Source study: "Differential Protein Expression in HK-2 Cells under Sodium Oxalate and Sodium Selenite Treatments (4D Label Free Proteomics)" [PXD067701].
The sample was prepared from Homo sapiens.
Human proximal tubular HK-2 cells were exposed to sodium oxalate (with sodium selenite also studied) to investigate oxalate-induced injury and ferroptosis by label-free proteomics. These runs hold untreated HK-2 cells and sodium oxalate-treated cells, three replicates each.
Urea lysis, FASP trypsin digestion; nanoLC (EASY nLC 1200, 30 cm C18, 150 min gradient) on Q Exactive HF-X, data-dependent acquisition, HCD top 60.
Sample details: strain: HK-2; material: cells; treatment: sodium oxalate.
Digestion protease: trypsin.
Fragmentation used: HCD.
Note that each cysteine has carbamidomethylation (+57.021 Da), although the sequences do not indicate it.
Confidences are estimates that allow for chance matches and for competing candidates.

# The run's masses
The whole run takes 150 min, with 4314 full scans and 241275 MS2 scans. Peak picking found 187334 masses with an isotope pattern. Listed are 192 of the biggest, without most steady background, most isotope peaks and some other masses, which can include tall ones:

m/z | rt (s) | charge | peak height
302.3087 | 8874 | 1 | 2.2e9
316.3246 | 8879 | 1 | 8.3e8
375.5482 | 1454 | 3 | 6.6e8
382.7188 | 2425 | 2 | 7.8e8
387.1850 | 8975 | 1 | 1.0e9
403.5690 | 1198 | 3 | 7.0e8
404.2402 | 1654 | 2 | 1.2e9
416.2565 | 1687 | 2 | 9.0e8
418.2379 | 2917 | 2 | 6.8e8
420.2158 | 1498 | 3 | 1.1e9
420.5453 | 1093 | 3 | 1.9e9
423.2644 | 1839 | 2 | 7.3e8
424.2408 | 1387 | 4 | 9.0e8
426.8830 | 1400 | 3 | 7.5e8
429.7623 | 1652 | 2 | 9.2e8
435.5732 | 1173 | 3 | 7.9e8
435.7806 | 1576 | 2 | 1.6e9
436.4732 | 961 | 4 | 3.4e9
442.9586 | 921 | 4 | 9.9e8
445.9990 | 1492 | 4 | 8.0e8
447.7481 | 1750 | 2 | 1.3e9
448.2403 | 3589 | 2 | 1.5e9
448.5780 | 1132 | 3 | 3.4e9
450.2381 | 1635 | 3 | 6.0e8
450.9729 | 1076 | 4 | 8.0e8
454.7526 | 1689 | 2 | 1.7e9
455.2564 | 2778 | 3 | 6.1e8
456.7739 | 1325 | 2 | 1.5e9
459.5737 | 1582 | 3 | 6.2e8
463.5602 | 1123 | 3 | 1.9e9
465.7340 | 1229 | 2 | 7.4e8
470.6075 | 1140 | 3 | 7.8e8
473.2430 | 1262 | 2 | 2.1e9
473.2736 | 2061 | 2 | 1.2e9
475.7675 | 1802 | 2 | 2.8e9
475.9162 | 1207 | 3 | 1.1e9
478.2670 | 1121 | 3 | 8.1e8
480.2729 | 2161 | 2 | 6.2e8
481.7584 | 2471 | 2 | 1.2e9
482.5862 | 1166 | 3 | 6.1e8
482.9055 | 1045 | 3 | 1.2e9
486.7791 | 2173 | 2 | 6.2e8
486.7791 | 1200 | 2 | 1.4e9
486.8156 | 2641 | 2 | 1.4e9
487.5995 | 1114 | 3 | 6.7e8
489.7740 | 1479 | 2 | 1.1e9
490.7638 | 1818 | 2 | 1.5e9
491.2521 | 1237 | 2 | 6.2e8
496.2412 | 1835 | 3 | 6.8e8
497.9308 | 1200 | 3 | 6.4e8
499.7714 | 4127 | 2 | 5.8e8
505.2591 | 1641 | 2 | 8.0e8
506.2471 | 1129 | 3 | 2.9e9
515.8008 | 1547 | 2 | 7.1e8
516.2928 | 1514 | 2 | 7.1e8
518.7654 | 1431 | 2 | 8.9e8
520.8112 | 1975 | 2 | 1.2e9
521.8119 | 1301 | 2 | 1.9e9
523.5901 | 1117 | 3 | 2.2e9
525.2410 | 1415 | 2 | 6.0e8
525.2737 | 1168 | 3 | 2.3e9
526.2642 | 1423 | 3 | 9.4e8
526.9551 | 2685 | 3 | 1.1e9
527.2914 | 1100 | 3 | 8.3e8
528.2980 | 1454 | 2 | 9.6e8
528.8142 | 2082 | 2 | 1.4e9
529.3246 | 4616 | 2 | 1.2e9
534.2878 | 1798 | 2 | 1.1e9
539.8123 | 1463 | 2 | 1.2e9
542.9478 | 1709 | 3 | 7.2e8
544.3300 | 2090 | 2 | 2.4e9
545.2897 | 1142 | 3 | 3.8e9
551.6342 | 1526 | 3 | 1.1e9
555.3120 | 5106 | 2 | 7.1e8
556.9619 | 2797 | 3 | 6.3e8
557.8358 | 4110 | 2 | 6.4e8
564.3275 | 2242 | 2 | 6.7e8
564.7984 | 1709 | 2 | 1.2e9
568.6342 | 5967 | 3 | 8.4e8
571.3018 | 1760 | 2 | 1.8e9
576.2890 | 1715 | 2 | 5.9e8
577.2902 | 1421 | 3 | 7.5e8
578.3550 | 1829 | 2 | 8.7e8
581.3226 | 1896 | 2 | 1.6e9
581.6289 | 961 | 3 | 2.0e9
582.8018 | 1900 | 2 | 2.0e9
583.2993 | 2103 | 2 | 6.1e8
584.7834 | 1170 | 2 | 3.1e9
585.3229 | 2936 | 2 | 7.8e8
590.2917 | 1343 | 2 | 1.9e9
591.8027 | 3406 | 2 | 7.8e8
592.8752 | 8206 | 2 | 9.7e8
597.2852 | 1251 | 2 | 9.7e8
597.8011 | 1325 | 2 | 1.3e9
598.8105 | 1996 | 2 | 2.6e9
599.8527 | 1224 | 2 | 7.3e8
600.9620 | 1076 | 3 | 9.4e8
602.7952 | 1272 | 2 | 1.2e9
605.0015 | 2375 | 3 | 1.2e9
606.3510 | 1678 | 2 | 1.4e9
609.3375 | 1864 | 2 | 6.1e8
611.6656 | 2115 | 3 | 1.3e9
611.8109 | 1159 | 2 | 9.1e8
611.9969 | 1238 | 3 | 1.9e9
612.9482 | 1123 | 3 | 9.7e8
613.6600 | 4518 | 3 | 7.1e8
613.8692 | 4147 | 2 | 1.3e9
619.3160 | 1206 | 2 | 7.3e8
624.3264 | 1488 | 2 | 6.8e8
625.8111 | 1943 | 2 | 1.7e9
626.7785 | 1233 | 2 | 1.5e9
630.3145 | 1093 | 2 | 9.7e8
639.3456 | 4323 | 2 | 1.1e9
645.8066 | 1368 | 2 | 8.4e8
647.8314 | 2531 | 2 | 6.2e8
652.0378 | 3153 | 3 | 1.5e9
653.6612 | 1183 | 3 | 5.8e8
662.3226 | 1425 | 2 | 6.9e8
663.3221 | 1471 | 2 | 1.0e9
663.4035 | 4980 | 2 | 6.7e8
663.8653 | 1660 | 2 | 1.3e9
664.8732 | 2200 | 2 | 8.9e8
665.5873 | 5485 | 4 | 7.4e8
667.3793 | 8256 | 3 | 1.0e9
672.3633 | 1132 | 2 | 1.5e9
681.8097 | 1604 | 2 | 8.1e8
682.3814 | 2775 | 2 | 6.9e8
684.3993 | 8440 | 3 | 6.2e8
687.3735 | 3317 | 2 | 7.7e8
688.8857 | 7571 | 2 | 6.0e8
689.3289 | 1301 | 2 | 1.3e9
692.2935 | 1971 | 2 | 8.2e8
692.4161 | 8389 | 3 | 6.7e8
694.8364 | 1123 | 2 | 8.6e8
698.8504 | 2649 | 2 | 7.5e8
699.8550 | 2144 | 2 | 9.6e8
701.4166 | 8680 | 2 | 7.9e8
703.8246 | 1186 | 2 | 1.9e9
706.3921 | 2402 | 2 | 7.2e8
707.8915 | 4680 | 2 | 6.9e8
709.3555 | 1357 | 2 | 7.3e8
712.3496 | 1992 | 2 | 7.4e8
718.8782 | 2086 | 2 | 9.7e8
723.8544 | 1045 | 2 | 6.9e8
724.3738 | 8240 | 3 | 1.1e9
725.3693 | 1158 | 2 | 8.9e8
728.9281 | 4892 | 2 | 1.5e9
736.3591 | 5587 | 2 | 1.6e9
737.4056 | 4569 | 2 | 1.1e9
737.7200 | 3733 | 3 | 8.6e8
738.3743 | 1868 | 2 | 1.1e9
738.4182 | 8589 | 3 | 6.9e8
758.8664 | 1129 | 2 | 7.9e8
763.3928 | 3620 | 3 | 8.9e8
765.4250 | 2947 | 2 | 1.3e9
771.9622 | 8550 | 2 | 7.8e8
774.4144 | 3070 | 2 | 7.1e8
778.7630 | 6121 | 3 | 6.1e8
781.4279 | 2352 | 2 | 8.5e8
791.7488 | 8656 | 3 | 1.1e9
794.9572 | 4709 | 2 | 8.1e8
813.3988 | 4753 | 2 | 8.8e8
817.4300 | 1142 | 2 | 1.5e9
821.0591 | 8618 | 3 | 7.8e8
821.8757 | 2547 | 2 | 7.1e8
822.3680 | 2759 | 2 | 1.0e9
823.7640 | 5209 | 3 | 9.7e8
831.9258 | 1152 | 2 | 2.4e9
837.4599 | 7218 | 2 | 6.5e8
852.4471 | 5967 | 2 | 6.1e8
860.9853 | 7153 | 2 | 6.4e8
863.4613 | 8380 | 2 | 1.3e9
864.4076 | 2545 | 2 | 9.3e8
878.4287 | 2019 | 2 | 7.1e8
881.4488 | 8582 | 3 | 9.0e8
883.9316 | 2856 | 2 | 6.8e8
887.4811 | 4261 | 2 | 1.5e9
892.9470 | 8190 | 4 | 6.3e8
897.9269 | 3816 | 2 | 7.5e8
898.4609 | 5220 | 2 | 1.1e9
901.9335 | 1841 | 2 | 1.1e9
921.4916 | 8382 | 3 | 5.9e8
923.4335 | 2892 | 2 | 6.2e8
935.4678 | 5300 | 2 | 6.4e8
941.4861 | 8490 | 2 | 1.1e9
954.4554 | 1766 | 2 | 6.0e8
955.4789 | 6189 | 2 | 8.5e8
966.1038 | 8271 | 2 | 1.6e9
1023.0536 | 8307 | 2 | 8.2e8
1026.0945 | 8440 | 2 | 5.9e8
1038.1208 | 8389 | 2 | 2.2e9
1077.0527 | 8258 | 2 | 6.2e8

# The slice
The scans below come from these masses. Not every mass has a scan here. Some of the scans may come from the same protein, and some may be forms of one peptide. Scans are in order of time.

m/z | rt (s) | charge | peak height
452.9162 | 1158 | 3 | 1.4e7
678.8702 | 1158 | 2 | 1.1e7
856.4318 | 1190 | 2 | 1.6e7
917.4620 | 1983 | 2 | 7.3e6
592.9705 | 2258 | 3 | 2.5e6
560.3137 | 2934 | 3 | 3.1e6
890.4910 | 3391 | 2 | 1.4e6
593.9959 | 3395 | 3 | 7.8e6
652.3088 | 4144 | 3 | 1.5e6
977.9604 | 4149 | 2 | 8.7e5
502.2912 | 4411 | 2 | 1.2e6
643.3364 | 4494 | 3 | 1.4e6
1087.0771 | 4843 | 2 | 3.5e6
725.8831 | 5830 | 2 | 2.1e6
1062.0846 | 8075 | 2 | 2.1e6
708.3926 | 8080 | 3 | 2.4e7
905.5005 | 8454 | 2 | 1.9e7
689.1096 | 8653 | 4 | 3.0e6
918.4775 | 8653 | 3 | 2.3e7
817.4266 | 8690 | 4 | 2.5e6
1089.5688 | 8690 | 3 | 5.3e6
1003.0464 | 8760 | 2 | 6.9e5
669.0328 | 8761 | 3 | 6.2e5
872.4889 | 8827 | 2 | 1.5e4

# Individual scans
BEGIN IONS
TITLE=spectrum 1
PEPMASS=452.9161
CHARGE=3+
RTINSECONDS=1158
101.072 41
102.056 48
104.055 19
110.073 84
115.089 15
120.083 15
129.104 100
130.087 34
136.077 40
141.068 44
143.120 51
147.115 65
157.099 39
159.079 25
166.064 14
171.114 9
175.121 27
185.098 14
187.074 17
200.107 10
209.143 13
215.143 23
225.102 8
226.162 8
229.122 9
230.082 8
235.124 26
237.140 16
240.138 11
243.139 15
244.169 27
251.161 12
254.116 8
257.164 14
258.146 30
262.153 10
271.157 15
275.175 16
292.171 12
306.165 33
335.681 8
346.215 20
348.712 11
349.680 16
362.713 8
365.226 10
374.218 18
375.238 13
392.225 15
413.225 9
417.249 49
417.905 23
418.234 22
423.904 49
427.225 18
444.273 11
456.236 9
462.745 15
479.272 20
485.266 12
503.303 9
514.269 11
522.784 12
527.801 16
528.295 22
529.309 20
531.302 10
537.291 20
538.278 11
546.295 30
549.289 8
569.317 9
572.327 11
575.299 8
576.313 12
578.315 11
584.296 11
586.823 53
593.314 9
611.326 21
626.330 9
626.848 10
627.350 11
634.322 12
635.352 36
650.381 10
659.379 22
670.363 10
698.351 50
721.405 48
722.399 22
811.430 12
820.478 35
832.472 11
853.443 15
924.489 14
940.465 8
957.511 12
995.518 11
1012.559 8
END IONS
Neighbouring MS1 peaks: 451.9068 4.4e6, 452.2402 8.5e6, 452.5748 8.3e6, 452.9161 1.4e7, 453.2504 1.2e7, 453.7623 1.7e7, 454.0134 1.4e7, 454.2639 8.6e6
Annotation: 147.115: y1 +K, 275.175: y2 +Q, 346.215: y3 +A, 417.249: y4 +A, 546.295: y5 +E, 659.379: y6 +L, 529.309: y9++ +RLE, 586.823: y10++ +D, 635.352: y11++ +P, 423.904: y11+++, 569.317: b5, 698.351: b6 +E, 349.680: b6++, 811.430: b7 +L, 129.104: y1-H2O, 130.087: y1-NH3, 257.164: y2-H2O, 258.146: y2-NH3, 578.315: y10-NH3++, 626.848: y11-NH3++, 157.099: a2, 670.363: a6, 485.266: internal-LELE, 514.269: internal-DRLE, 101.072: imm(Q), 102.056: imm(E), 627.350: y11-NH3++ isotope
Best match: SPDRLELEAAQK
Posterior probability: 99%
Next best: n/a

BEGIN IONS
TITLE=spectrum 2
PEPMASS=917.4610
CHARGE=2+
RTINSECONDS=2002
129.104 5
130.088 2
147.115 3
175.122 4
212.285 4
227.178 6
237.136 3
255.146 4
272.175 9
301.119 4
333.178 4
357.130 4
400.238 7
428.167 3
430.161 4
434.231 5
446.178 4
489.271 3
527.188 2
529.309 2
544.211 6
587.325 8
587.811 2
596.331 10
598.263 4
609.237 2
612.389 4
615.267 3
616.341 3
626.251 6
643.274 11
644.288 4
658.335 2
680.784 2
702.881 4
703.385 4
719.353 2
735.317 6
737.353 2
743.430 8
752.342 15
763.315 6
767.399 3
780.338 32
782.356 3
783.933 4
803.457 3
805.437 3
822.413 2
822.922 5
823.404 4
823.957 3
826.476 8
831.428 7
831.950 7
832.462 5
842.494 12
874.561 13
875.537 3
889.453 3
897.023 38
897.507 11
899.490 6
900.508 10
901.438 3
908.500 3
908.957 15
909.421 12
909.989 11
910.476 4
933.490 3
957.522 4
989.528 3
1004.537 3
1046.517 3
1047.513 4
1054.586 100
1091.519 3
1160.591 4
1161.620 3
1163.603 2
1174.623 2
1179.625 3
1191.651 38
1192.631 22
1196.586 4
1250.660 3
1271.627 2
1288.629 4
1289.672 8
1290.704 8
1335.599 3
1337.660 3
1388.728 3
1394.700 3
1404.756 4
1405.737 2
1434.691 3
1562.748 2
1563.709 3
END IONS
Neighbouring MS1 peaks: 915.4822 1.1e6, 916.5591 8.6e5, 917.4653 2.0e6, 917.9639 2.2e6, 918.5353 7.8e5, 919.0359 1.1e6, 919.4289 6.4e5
Annotation: 175.122: y1 +R, 272.175: y2 +P, 400.238: y3 +Q, 612.389: y5 +LV, 743.430: y6 +M, 842.494: y7 +V, 957.522: y8 +D, 1054.586: y9 +P, 1191.651: y10 +H, 596.331: y10++, 1290.704: y11 +V, 1404.756: y12 +N, 702.881: y12++, 767.399: y13++ +E, 831.428: y14++ +Q, 301.119: b3 +GDQ, 430.161: b4 +E, 544.211: b5 +N, 643.274: b6 +V, 780.338: b7 +H, 1335.599: b12, 1434.691: b13 +V, 1562.748: b14 +Q, 255.146: y2-NH3, 1174.623: y10-NH3, 587.325: y10-H2O++, 587.811: y10-NH3++, 822.413: y14-H2O++, 822.922: y14-NH3++, 527.188: b5-NH3, 626.251: b6-NH3, 763.315: b7-NH3, 752.342: a7, 908.957: precursor-NH3++, 237.136: internal-VH, 703.385: y12++ isotope
Best match: GDQENVHPDVMLVQPR
Posterior probability: 99%
Next best: n/a

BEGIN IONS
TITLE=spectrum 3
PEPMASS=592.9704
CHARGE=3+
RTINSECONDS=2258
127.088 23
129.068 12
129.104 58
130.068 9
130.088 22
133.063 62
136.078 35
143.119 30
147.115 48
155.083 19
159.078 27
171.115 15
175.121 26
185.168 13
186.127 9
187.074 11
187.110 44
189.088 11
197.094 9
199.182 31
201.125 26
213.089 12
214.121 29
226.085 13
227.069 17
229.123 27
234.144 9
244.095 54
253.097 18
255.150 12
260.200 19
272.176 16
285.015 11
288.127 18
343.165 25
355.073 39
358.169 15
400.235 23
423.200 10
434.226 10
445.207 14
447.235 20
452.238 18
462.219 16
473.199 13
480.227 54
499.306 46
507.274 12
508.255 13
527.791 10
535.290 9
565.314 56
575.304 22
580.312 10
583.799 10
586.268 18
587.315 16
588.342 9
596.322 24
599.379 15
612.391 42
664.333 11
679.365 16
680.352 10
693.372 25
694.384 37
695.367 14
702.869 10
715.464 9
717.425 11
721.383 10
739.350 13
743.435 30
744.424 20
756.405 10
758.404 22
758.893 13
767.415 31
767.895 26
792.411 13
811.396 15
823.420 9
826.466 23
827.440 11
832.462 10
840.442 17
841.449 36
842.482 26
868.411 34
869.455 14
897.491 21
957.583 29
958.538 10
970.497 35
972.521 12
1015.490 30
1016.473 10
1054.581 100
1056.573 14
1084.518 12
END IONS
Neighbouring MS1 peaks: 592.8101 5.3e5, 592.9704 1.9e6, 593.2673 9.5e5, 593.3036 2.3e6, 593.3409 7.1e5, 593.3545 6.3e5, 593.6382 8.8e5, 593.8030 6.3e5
Compared with scan 2, this peptide measures about 57.02 Da lighter. Recurring here: that scan's y3, y5, y6, y7, y9, y10++, y12++ and y13++. Shifted by that mass: scan 2's b3 to 244.095 (b2 here).
Annotation: 175.121: y1 +R, 272.176: y2 +P, 400.235: y3 +Q, 499.306: y4 +V, 612.391: y5 +L, 743.435: y6 +M, 842.482: y7 +V, 1054.581: y9 +PD, 527.791: y9++, 596.322: y10++ +H, 702.869: y12++ +NV, 767.415: y13++ +E, 244.095: b2 +DQ, 255.150: y2-NH3, 587.315: y10-H2O++, 758.404: y13-H2O++, 758.893: y13-NH3++, 226.085: b2-H2O, 227.069: b2-NH3, 1016.473: b9-H2O, 343.165: internal-ENV, 480.227: internal-ENVH
Best match: DQENVHPDVMLVQPR
Posterior probability: 99%
Next best: n/a

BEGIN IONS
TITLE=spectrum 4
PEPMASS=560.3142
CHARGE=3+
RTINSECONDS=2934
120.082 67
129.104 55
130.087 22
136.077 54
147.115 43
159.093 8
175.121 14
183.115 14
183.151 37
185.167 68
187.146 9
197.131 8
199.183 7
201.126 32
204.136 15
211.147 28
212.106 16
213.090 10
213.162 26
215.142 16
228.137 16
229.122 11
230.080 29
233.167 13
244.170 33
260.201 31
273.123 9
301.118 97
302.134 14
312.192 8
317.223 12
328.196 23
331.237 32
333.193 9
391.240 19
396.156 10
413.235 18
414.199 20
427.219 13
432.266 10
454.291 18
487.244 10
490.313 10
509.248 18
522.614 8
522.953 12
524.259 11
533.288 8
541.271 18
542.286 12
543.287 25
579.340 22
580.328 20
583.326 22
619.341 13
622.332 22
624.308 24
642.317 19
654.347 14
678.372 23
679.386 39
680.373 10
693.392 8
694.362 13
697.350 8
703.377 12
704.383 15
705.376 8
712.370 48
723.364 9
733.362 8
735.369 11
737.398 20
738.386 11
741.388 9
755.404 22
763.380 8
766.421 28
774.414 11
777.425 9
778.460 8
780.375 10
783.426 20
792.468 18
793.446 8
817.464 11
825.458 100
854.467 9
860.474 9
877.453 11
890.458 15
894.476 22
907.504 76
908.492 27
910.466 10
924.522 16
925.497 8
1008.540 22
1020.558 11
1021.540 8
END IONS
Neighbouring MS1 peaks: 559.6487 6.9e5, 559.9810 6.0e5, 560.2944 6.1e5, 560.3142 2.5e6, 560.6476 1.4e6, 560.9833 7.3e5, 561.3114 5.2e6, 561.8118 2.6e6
Annotation: 147.115: y1 +K, 204.136: y2 +G, 317.223: y3 +L, 454.291: y4 +H, 583.326: y5 +E, 712.370: y6 +E, 825.458: y7 +I, 413.235: y7++, 924.522: y8 +V, 783.426: y14++, 522.614: y14+++, 211.147: b2 +IP, 654.347: b6, 755.404: b7 +T, 854.467: b8 +V, 738.386: b13++, 129.104: y1-H2O, 130.087: y1-NH3, 694.362: y6-H2O, 907.504: y8-NH3, 1008.540: y9-NH3, 774.414: y14-H2O++, 737.398: b7-H2O, 183.151: a2, 396.156: internal-EEH, 541.271: internal-PLTDN, 642.317: internal-PLTDNT, 522.953: y14+++ isotope
Best match: IPLTDNTVIEEHLGK
Posterior probability: 99%
Next best: n/a

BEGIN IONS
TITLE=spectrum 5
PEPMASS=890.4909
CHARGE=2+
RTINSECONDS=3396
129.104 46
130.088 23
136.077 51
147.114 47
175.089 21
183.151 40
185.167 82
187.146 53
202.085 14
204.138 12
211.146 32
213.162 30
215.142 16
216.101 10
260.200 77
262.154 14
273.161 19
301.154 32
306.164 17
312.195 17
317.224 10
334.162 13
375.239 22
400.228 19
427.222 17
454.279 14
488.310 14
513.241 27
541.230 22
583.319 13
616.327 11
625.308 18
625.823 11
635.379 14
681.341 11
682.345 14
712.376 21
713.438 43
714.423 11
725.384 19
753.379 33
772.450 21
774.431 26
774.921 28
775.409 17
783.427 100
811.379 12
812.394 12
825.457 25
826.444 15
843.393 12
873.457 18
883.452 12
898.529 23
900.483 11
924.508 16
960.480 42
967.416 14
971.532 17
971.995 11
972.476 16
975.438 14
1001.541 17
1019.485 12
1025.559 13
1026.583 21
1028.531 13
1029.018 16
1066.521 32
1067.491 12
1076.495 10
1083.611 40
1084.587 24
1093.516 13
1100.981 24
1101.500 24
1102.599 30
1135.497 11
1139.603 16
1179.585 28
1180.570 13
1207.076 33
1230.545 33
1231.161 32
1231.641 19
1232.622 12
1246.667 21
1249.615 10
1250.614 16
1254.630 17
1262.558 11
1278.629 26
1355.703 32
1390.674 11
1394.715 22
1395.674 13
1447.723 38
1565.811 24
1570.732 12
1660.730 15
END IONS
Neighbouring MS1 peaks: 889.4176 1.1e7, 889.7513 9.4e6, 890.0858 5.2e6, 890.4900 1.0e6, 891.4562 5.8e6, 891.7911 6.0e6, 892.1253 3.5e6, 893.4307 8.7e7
Compared with scan 4, this peptide measures about 101.05 Da heavier. Recurring here: scan 4's y2, y3, y4, y5, y6, y7, y8 and y14++. Moved by the same mass: scan 4's b2 to 312.195 (b3 here).
Annotation: 147.114: y1 +K, 204.138: y2 +G, 317.224: y3 +L, 454.279: y4 +H, 583.319: y5 +E, 712.376: y6 +E, 825.457: y7 +I, 924.508: y8 +V, 1025.559: y9 +T, 1139.603: y10 +N, 1254.630: y11 +D, 1355.703: y12 +T, 1565.811: y14 +PL, 783.427: y14++, 215.142: b2 +TI, 312.195: b3 +P, 129.104: y1-H2O, 130.088: y1-NH3, 774.431: y14-H2O++, 774.921: y14-NH3++, 187.146: a2, 427.222: internal-PLTD
Best match: TIPLTDNTVIEEHLGK
Posterior probability: 99%
Next best: n/a
Likely interfering peptide: LVSGMQHPGSAGGVYETTQHFIDIK (3+, m/z 891.46): 213.162: b2, 260.200: y2, 488.310: y4, 753.379: b7, 1102.599: y9, 1231.641: y10, 1394.715: y11

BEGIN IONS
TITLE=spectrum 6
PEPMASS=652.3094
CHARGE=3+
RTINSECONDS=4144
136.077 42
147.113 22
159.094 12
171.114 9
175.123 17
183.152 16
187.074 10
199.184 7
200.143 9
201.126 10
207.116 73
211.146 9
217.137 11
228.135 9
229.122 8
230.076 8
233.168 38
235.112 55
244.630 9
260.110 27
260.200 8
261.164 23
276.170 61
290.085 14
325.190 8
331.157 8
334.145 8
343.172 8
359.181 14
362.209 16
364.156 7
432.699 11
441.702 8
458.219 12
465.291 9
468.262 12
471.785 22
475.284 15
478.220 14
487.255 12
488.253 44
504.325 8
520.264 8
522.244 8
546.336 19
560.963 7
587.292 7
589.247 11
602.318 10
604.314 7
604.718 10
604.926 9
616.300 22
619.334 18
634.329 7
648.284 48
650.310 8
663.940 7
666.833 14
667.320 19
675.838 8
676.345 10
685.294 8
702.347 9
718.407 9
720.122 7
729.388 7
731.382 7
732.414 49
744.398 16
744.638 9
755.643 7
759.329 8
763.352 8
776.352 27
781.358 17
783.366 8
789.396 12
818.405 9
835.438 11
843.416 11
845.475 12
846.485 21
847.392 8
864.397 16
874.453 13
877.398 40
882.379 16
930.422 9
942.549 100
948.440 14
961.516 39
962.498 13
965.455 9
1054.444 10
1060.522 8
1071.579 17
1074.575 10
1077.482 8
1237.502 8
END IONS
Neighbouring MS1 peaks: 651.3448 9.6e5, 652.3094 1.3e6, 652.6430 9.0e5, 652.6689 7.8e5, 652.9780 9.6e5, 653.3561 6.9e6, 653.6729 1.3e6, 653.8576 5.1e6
Annotation: 175.123: y1 +R, 276.170: y2 +T, 488.253: y4 +PD, 244.630: y4++, 648.284: y5 +C, 776.352: y6 +Q, 877.398: y7 +T, 948.440: y8 +A, 1077.482: y9 +E, 1237.502: y10 +C, 261.164: b2 +FI, 520.264: b4 +MQ, 619.334: b5 +V, 718.407: b6 +V, 759.329: y6-NH3, 930.422: y8-H2O, 602.318: b5-NH3, 1060.522: b9-H2O, 233.168: a2, 359.181: internal-MQV
Best match: FIMQVVCEATQCPDTR
Posterior probability: 99%
Next best: n/a

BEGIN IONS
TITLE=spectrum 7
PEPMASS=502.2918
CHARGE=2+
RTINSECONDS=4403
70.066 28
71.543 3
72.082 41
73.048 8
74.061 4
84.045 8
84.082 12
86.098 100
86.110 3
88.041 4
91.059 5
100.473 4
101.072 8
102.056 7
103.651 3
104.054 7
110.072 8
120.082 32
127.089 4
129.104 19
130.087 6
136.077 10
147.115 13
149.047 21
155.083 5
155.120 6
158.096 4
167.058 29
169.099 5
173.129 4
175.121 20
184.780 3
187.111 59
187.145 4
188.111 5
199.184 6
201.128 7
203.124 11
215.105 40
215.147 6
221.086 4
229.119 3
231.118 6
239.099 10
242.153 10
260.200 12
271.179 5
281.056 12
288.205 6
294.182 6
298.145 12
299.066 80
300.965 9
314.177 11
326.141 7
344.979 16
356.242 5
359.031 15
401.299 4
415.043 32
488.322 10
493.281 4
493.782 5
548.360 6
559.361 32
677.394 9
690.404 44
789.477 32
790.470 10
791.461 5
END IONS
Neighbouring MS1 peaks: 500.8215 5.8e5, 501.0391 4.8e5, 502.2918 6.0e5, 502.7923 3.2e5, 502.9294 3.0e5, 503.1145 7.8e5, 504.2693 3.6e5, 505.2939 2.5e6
Annotation: 175.121: y1 +R, 288.205: y2 +L, 401.299: y3 +L, 488.322: y4 +S, 559.361: y5 +A, 690.404: y6 +M, 789.477: y7 +V, 215.105: b2 +DV, 314.177: b3 +V, 158.096: y1-NH3, 271.179: y2-NH3, 88.041: a1, 187.111: a2, 493.281: precursor-H2O++, 493.782: precursor-NH3++, 173.129: internal-SL-CO, 201.128: internal-SL, 203.124: internal-VM-CO, 231.118: internal-VM, 72.082: imm(V), 86.098: imm(L/I), 104.054: imm(M)
Best match: DVVMASLLR
Posterior probability: 99%
Next best: n/a

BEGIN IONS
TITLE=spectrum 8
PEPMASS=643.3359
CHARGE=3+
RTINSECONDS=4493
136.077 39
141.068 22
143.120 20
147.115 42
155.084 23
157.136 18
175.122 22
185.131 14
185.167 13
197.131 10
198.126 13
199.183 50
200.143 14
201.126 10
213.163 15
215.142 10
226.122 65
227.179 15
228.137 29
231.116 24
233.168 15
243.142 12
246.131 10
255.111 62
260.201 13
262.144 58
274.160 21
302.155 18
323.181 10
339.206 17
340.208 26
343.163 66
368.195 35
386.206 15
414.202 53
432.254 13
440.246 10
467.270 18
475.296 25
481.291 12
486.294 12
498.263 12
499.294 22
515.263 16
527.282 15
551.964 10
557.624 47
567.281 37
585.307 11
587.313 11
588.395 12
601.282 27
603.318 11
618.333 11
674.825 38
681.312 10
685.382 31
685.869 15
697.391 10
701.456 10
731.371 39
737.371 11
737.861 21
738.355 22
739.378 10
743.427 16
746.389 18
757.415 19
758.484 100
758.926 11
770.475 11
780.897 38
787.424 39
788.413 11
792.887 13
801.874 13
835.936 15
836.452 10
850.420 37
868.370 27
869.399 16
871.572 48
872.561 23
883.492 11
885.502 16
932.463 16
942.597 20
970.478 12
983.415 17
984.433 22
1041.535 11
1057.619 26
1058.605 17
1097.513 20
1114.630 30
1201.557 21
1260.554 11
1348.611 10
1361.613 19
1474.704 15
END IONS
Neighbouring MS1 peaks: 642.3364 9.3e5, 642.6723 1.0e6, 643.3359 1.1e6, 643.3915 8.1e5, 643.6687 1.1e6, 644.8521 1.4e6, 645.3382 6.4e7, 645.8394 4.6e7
Annotation: 175.122: y1 +R, 618.333: y5, 746.389: y6 +Q, 970.478: y8 +SH, 1201.557: y11 +SGS, 601.282: y11++, 1348.611: y12 +F, 674.825: y12++, 731.371: y13++ +L, 780.897: y14++ +V, 141.068: b1 +(+43.01)-P, 255.111: b2 +N, 368.195: b3 +I, 467.270: b4 +V, 243.142: y4-H2O++, 1097.513: y10-NH3
Best match: (+43.01)-PNIVLFSGSSHQDLSQR
Posterior probability: 85%
Next best: n/a

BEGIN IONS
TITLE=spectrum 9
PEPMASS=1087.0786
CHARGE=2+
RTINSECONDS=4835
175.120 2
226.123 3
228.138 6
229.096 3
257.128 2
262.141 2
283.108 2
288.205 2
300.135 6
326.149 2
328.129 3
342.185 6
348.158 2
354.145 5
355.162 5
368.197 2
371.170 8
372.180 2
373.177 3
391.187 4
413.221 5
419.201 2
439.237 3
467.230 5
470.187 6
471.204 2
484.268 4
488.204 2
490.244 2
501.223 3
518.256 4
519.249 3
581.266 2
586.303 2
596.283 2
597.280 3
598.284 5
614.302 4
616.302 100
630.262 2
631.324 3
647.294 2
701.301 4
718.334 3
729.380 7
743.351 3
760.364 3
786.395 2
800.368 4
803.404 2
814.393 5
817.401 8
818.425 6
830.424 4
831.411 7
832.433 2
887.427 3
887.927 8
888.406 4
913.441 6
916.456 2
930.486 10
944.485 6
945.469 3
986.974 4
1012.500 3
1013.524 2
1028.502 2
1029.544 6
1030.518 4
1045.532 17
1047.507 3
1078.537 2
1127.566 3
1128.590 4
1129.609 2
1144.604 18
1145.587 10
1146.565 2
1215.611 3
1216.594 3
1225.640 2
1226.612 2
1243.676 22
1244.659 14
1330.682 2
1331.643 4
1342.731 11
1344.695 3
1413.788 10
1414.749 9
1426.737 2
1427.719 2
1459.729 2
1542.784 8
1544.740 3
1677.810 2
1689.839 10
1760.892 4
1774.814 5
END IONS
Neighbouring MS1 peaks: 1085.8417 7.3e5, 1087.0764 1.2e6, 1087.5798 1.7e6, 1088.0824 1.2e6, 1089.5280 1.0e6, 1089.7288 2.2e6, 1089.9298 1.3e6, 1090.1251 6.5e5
Annotation: 262.141: y2 +DK, 391.187: y3 +E, 519.249: y4 +Q, 616.302: y5 +P, 729.380: y6 +I, 830.424: y7 +T, 944.485: y8 +N, 1045.532: y9 +T, 1144.604: y10 +V, 1243.676: y11 +V, 1342.731: y12 +V, 1413.788: y13 +A, 1542.784: y14 +E, 1689.839: y15 +F, 1760.892: y16 +A, 1030.518: y19++ +NNA, 228.138: b2 +IN, 342.185: b3 +N, 413.221: b4 +A, 631.324: b6 +AF, 760.364: b7 +E, 831.411: b8 +A, 930.486: b9 +V, 1029.544: b10 +V, 1128.590: b11 +V, 373.177: y3-H2O, 501.223: y4-H2O, 598.284: y5-H2O, 1028.502: y9-NH3, 1127.566: y10-NH3, 1225.640: y11-H2O, 1226.612: y11-NH3, 467.230: b5-NH3, 614.302: b6-NH3, 743.351: b7-NH3, 814.393: b8-NH3, 913.441: b9-NH3, 1012.500: b10-NH3, 1426.737: b14-H2O, 1427.719: b14-NH3, 1078.537: precursor-NH3++, 226.123: internal-PQ, 229.096: internal-NN, 257.128: internal-NAA, 348.158: internal-AFE, 355.162: internal-PQE, 371.170: internal-NNAA
Best match: INNAAFEAVVVTNTIPQEDK
Posterior probability: 99%
Next best: n/a

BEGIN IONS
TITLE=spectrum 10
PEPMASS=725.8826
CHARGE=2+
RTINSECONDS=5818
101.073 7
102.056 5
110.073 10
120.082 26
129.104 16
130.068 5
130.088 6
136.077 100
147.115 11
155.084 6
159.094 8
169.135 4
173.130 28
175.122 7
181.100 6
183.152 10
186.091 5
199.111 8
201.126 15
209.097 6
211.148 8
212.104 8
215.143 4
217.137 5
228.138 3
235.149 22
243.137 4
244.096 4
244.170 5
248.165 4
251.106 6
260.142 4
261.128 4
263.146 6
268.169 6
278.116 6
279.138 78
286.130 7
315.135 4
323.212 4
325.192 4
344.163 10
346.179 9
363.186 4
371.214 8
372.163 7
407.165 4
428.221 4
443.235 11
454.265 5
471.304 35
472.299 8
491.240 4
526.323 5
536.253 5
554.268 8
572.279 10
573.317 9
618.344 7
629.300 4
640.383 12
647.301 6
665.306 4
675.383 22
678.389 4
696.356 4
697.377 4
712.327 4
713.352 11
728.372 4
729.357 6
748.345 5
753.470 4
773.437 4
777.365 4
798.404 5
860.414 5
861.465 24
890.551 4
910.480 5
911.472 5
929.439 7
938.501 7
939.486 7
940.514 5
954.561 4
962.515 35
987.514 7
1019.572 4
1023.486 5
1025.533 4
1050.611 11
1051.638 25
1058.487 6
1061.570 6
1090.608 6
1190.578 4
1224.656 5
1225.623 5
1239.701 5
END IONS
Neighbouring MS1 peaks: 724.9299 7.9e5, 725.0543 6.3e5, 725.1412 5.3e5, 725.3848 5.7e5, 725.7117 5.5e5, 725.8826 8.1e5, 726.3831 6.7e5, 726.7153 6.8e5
Annotation: 147.115: y1 +K, 675.383: y6, 861.465: y7 +W, 962.515: y8 +T, 1061.570: y9 +V, 1224.656: y10 +Y, 129.104: y1-H2O, 130.088: y1-NH3, 454.265: y4-NH3, 372.163: b3-H2O, 572.279: b5-H2O, 102.056: a1, 199.111: a2, 120.082: imm(F), 136.077: imm(Y), 159.094: imm(W)
Best match: EPYVTWGFPNLK
Posterior probability: 99%
Next best: n/a

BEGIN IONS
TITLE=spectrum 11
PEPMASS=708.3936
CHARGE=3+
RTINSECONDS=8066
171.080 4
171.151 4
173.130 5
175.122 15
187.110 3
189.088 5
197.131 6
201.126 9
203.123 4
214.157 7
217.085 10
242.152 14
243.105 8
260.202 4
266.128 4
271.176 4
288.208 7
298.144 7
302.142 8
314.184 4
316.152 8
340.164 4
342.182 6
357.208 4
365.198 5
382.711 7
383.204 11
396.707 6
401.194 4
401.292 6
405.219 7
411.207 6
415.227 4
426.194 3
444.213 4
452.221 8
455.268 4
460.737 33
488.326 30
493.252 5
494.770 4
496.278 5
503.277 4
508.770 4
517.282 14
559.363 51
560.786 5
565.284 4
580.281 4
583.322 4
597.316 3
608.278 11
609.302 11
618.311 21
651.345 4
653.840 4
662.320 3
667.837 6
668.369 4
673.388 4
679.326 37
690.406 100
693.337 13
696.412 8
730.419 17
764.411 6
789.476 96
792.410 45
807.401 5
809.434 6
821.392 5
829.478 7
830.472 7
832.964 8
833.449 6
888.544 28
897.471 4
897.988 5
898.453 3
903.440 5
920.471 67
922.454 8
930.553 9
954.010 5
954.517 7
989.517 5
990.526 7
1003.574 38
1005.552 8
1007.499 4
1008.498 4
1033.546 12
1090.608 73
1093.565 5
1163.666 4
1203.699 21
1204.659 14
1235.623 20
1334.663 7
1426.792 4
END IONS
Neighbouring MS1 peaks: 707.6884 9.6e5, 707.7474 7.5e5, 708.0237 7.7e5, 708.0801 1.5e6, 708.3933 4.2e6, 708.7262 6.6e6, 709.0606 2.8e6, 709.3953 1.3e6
Relative to scan 7, the neutral mass is about 1119.59 Da heavier. The peaks in common include scan 7's y1, y2, y3, y4, y5, y6 and y7.
Annotation: 175.122: y1 +R, 288.208: y2 +L, 401.292: y3 +L, 488.326: y4 +S, 559.363: y5 +A, 690.406: y6 +M, 789.476: y7 +V, 888.544: y8 +V, 1003.574: y9 +D, 1090.608: y10 +S, 1203.699: y11 +I, 365.198: b3 +VQH, 493.252: b4 +Q, 679.326: b6 +DA, 340.164: b6++, 792.410: b7 +L, 396.707: b7++, 920.471: b8 +Q, 460.737: b8++, 1033.546: b9 +I, 517.282: b9++, 1235.623: b11 +SD, 618.311: b11++, 271.176: y2-NH3, 903.440: b8-NH3, 452.221: b8-NH3++, 508.770: b9-NH3++, 609.302: b11-H2O++, 764.411: a7, 173.130: internal-IS-CO, 201.126: internal-IS, 214.157: internal-LQ-CO, 242.152: internal-LQ, 266.128: internal-QH, 298.144: internal-ISD-H2O, 316.152: internal-ISD, 415.227: internal-ISDV, 444.213: internal-QISD
Best match: VQHQDALQISDVVMASLLR
Posterior probability: 99%
Next best: n/a

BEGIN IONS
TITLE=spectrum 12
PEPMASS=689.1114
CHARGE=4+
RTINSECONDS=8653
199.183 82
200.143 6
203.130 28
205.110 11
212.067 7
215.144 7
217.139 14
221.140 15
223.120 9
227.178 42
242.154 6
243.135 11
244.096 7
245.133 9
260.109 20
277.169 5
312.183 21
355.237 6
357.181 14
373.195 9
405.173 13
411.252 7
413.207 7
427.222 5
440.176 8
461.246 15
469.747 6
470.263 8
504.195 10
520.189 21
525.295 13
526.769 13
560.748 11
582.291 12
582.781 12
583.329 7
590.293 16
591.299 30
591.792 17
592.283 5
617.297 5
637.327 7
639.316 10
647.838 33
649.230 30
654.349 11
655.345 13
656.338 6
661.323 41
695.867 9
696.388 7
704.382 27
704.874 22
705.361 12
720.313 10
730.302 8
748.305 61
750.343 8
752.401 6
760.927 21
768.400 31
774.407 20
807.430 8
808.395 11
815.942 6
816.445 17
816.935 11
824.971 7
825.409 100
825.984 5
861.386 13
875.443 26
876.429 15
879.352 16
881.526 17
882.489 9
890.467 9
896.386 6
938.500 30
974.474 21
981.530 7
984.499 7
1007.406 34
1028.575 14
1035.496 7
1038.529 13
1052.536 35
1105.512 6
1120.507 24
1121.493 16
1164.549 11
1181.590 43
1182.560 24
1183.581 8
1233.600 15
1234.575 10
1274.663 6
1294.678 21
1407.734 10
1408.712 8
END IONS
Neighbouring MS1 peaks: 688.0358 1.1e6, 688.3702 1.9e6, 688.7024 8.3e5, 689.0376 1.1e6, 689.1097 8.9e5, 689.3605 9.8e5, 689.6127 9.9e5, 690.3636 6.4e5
Annotation: 312.183: y2 +HR, 411.252: y3 +V, 525.295: y4 +N, 654.349: y5 +E, 825.409: y7 +GN, 413.207: y7++, 938.500: y8 +L, 469.747: y8++, 1052.536: y9 +N, 526.769: y9++, 1181.590: y10 +E, 591.299: y10++, 1294.678: y11 +L, 647.838: y11++, 1407.734: y12 +L, 704.382: y12++, 760.927: y13++ +L, 890.467: y15++ +MQ, 227.178: b2 +II, 974.474: b8, 1105.512: b9 +M, 1233.600: b10 +Q, 808.395: y7-NH3, 1035.496: y9-NH3, 1164.549: y10-NH3, 582.291: y10-H2O++, 582.781: y10-NH3++, 639.316: y11-NH3++, 695.867: y12-NH3++, 752.401: y13-NH3++, 815.942: y14-H2O++, 816.445: y14-NH3++, 199.183: a2, 355.237: internal-QLL, 357.181: internal-LEN, 373.195: internal-MQL, 470.263: internal-LLEN, 520.189: internal-PFCD, 748.305: internal-PFCDEV
Best match: IIPFCDEVMQLLLENLGNENVHR
Posterior probability: 99%
Next best: n/a

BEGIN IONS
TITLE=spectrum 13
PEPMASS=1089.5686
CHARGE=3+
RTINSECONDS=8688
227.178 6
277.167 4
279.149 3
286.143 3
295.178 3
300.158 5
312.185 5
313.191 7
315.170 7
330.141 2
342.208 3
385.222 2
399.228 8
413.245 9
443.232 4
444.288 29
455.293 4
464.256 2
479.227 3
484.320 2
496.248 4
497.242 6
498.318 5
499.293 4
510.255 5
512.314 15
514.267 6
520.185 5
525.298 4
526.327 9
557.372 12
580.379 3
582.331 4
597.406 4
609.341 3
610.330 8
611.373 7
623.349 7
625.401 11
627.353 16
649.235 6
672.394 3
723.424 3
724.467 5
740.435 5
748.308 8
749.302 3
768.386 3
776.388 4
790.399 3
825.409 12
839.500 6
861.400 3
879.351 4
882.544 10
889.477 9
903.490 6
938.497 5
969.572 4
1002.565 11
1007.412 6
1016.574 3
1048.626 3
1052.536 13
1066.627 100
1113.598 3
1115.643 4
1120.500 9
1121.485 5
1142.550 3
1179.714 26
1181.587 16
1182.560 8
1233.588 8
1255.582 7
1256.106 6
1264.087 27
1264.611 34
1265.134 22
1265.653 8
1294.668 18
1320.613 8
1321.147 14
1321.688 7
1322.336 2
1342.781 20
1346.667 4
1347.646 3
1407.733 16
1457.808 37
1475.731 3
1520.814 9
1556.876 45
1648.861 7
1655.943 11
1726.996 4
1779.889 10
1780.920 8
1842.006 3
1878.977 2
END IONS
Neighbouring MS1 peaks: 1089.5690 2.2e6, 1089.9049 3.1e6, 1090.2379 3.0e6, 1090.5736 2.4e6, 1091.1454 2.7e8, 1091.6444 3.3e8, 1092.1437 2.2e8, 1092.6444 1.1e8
Against scan 12, the neutral mass is about 513.27 Da heavier. Shared peaks include scan 12's y2, y4, y7, y8, y9, y10, y11 and y12. Moved by the same mass: scan 12's b2 to 740.435 (b7 here).
Annotation: 312.185: y2 +HR, 525.298: y4 +NV, 768.386: y6 +NE, 825.409: y7 +G, 938.497: y8 +L, 1052.536: y9 +N, 1181.587: y10 +E, 1294.668: y11 +L, 1407.733: y12 +L, 1520.814: y13 +L, 1648.861: y14 +Q, 1779.889: y15 +M, 1878.977: y16 +V, 1264.087: y21++, 313.191: b3 +ALQ, 514.267: b5 +SN, 627.353: b6 +I, 740.435: b7 +I, 1255.582: y21-NH3++, 295.178: b3-H2O, 496.248: b5-H2O, 497.242: b5-NH3, 609.341: b6-H2O, 610.330: b6-NH3, 723.424: b7-NH3, 315.170: internal-SNI, 443.232: internal-LQSN, 649.235: internal-PFCDE, 748.308: internal-PFCDEV
Best match: ALQSNIIPFCDEVMQLLLENLGNENVHR
Posterior probability: 99%
Next best: n/a

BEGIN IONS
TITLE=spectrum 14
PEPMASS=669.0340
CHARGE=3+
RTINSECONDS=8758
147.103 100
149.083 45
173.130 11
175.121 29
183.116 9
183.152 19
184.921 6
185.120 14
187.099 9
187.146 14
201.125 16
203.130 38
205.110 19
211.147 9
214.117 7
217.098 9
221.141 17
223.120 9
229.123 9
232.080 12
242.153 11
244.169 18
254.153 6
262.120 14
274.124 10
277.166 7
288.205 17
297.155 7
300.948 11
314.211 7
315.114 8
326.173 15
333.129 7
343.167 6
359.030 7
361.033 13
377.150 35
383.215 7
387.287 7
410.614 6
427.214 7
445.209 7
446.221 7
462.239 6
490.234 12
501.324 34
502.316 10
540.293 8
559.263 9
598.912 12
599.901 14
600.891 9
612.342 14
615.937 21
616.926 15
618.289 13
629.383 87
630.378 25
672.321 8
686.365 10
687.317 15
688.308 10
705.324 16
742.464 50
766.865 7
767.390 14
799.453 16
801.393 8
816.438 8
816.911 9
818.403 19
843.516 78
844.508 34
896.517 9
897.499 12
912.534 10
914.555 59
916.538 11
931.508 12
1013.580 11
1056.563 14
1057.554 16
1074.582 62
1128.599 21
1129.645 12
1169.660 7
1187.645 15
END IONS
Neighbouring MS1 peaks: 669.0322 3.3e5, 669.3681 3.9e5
Annotation: 175.121: y1 +R, 288.205: y2 +L, 501.324: y4 +NV, 629.383: y5 +Q, 742.464: y6 +L, 843.516: y7 +T, 914.555: y8 +A, 1074.582: y9 +C, 1187.645: y10 +L, 262.120: b2 +FN, 377.150: b3 +D, 490.234: b4 +L, 618.289: b5 +Q, 705.324: b6 +S, 818.403: b7 +L, 931.508: b8 +L, 612.342: y5-NH3, 1056.563: y9-H2O, 1057.554: y9-NH3, 1169.660: y10-H2O, 687.317: b6-H2O, 688.308: b6-NH3, 801.393: b7-NH3, 462.239: a4, 173.130: internal-SL-CO, 183.116: internal-SL-H2O, 201.125: internal-SL, 242.153: internal-LQ, 274.124: internal-LC, 314.211: internal-SLL, 343.167: internal-NDL
Best match: FNDLQSLLCATLQNVLR
Posterior probability: 99%
Next best: n/a

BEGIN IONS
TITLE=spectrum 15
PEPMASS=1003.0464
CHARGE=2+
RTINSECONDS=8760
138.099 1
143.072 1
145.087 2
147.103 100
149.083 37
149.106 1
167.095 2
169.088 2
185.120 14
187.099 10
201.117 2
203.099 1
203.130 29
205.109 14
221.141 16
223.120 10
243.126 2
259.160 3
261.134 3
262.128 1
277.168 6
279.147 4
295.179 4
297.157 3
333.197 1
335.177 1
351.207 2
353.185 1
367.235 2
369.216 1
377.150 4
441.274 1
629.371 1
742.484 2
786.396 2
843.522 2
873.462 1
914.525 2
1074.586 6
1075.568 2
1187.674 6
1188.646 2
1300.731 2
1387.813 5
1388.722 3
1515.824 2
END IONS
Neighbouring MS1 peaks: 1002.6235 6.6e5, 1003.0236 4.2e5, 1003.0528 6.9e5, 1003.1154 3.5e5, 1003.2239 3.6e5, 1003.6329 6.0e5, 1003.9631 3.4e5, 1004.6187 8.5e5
Same neutral mass as scan 14, in a different charge state and at about the same time. The peaks in common include that scan's b3, y5 and y9.
Annotation: 629.371: y5, 914.525: y8 +ATL, 1074.586: y9 +C, 1187.674: y10 +L, 1300.731: y11 +L, 1515.824: y13 +QS, 377.150: b3 +FND
Best match: FNDLQSLLCATLQNVLR
Posterior probability: 80%
Next best: n/a

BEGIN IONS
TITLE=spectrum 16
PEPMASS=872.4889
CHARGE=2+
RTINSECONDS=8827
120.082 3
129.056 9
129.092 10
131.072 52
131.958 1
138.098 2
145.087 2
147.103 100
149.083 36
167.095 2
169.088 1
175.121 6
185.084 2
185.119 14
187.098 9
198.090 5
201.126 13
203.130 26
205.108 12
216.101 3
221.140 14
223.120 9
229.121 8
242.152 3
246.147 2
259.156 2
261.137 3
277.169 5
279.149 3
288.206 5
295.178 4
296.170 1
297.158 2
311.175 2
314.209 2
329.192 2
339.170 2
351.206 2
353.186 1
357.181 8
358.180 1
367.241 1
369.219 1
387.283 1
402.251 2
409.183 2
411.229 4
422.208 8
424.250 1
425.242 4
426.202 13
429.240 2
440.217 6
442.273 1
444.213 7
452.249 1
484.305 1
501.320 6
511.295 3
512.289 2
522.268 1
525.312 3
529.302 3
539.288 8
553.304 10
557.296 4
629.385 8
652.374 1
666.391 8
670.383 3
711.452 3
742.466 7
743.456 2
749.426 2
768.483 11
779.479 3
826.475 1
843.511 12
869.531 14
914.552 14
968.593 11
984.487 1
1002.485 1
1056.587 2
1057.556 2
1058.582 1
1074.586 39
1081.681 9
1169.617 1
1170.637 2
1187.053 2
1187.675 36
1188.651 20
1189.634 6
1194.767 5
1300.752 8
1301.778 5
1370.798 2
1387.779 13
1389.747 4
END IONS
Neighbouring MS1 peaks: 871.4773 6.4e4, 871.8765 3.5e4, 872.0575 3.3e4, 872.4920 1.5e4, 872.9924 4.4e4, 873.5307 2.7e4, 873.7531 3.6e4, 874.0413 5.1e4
Compared with scan 14, the neutral mass is about 261.12 Da lighter. Recurring here: scan 14's y1, y2, y4, y5, y6, y7, y8 and y9. Moved by the same mass: scan 14's b4 to 229.121 (b2 here), b5 to 357.181 (b3 here), b6 to 444.213 (b4 here), b7 to 557.296 (b5 here), b8 to 670.383 (b6 here).
Annotation: 175.121: y1 +R, 288.206: y2 +L, 501.320: y4 +NV, 629.385: y5 +Q, 742.466: y6 +L, 843.511: y7 +T, 914.552: y8 +A, 1074.586: y9 +C, 1187.675: y10 +L, 1300.752: y11 +L, 1387.779: y12 +S, 229.121: b2 +DL, 357.181: b3 +Q, 444.213: b4 +S, 557.296: b5 +L, 670.383: b6 +L, 1057.556: y9-NH3, 1170.637: y10-NH3, 749.426: y13-H2O++, 339.170: b3-H2O, 426.202: b4-H2O, 539.288: b5-H2O, 652.374: b6-H2O, 984.487: b9-H2O, 201.126: a2, 529.302: a5, 314.209: internal-SLL, 442.273: internal-LQSL
Best match: DLQSLLCATLQNVLR
Posterior probability: 99%
Next best: n/a

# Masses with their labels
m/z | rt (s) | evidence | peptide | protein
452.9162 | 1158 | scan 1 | SPDRLELEAAQK | KPNB1
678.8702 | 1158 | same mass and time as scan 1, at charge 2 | SPDRLELEAAQK | KPNB1
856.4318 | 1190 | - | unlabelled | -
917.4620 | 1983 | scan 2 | GDQENVHPDVMLVQPR | KPNB1
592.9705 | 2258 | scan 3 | DQENVHPDVMLVQPR | KPNB1
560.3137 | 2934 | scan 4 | IPLTDNTVIEEHLGK | RPL7L1
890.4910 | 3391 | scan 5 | TIPLTDNTVIEEHLGK | RPL7L1
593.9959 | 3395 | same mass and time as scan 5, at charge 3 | TIPLTDNTVIEEHLGK | RPL7L1
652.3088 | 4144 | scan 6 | FIMQVVCEATQCPDTR | KPNB1
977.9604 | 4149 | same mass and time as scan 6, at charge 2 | FIMQVVCEATQCPDTR | KPNB1
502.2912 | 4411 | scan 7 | DVVMASLLR | KPNB1
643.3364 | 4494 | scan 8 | (+43.01)-PNIVLFSGSSHQDLSQR | PRPS2
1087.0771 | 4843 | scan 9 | INNAAFEAVVVTNTIPQEDK | PRPS2
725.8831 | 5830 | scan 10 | EPYVTWGFPNLK | RPL7L1
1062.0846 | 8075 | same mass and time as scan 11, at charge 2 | VQHQDALQISDVVMASLLR | KPNB1
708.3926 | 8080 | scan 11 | VQHQDALQISDVVMASLLR | KPNB1
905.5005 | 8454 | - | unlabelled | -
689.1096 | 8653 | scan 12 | IIPFCDEVMQLLLENLGNENVHR | KPNB1
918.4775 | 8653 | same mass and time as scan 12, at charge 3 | IIPFCDEVMQLLLENLGNENVHR | KPNB1
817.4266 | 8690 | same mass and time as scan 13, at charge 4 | ALQSNIIPFCDEVMQLLLENLGNENVHR | KPNB1
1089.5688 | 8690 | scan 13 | ALQSNIIPFCDEVMQLLLENLGNENVHR | KPNB1
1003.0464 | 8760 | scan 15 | FNDLQSLLCATLQNVLR (uncertain) | KPNB1, if the peptide is right
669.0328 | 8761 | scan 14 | FNDLQSLLCATLQNVLR | KPNB1
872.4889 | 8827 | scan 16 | DLQSLLCATLQNVLR | KPNB1

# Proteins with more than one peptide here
- Scans 1, 2, 3, 6, 7, 11, 12, 13, 14 and 16: 10 peptides of Importin subunit beta-1 (KPNB1, Q14974). These scans cover residues 12-23, 217-232, 577-593, 595-613, 680-707 and 778-793 of its 876 residues. Scan 15 may belong here too.
- Scans 4, 5 and 10: 3 peptides of Ribosomal protein uL30-like (RPL7L1, Q6DKI1). These scans cover residues 144-155 and 173-188 of its 255 residues.
- Scans 8 and 9: 2 peptides of Ribose-phosphate pyrophosphokinase 2 (PRPS2, P11908). These scans cover residues 2-18 and 261-280 of its 318 residues.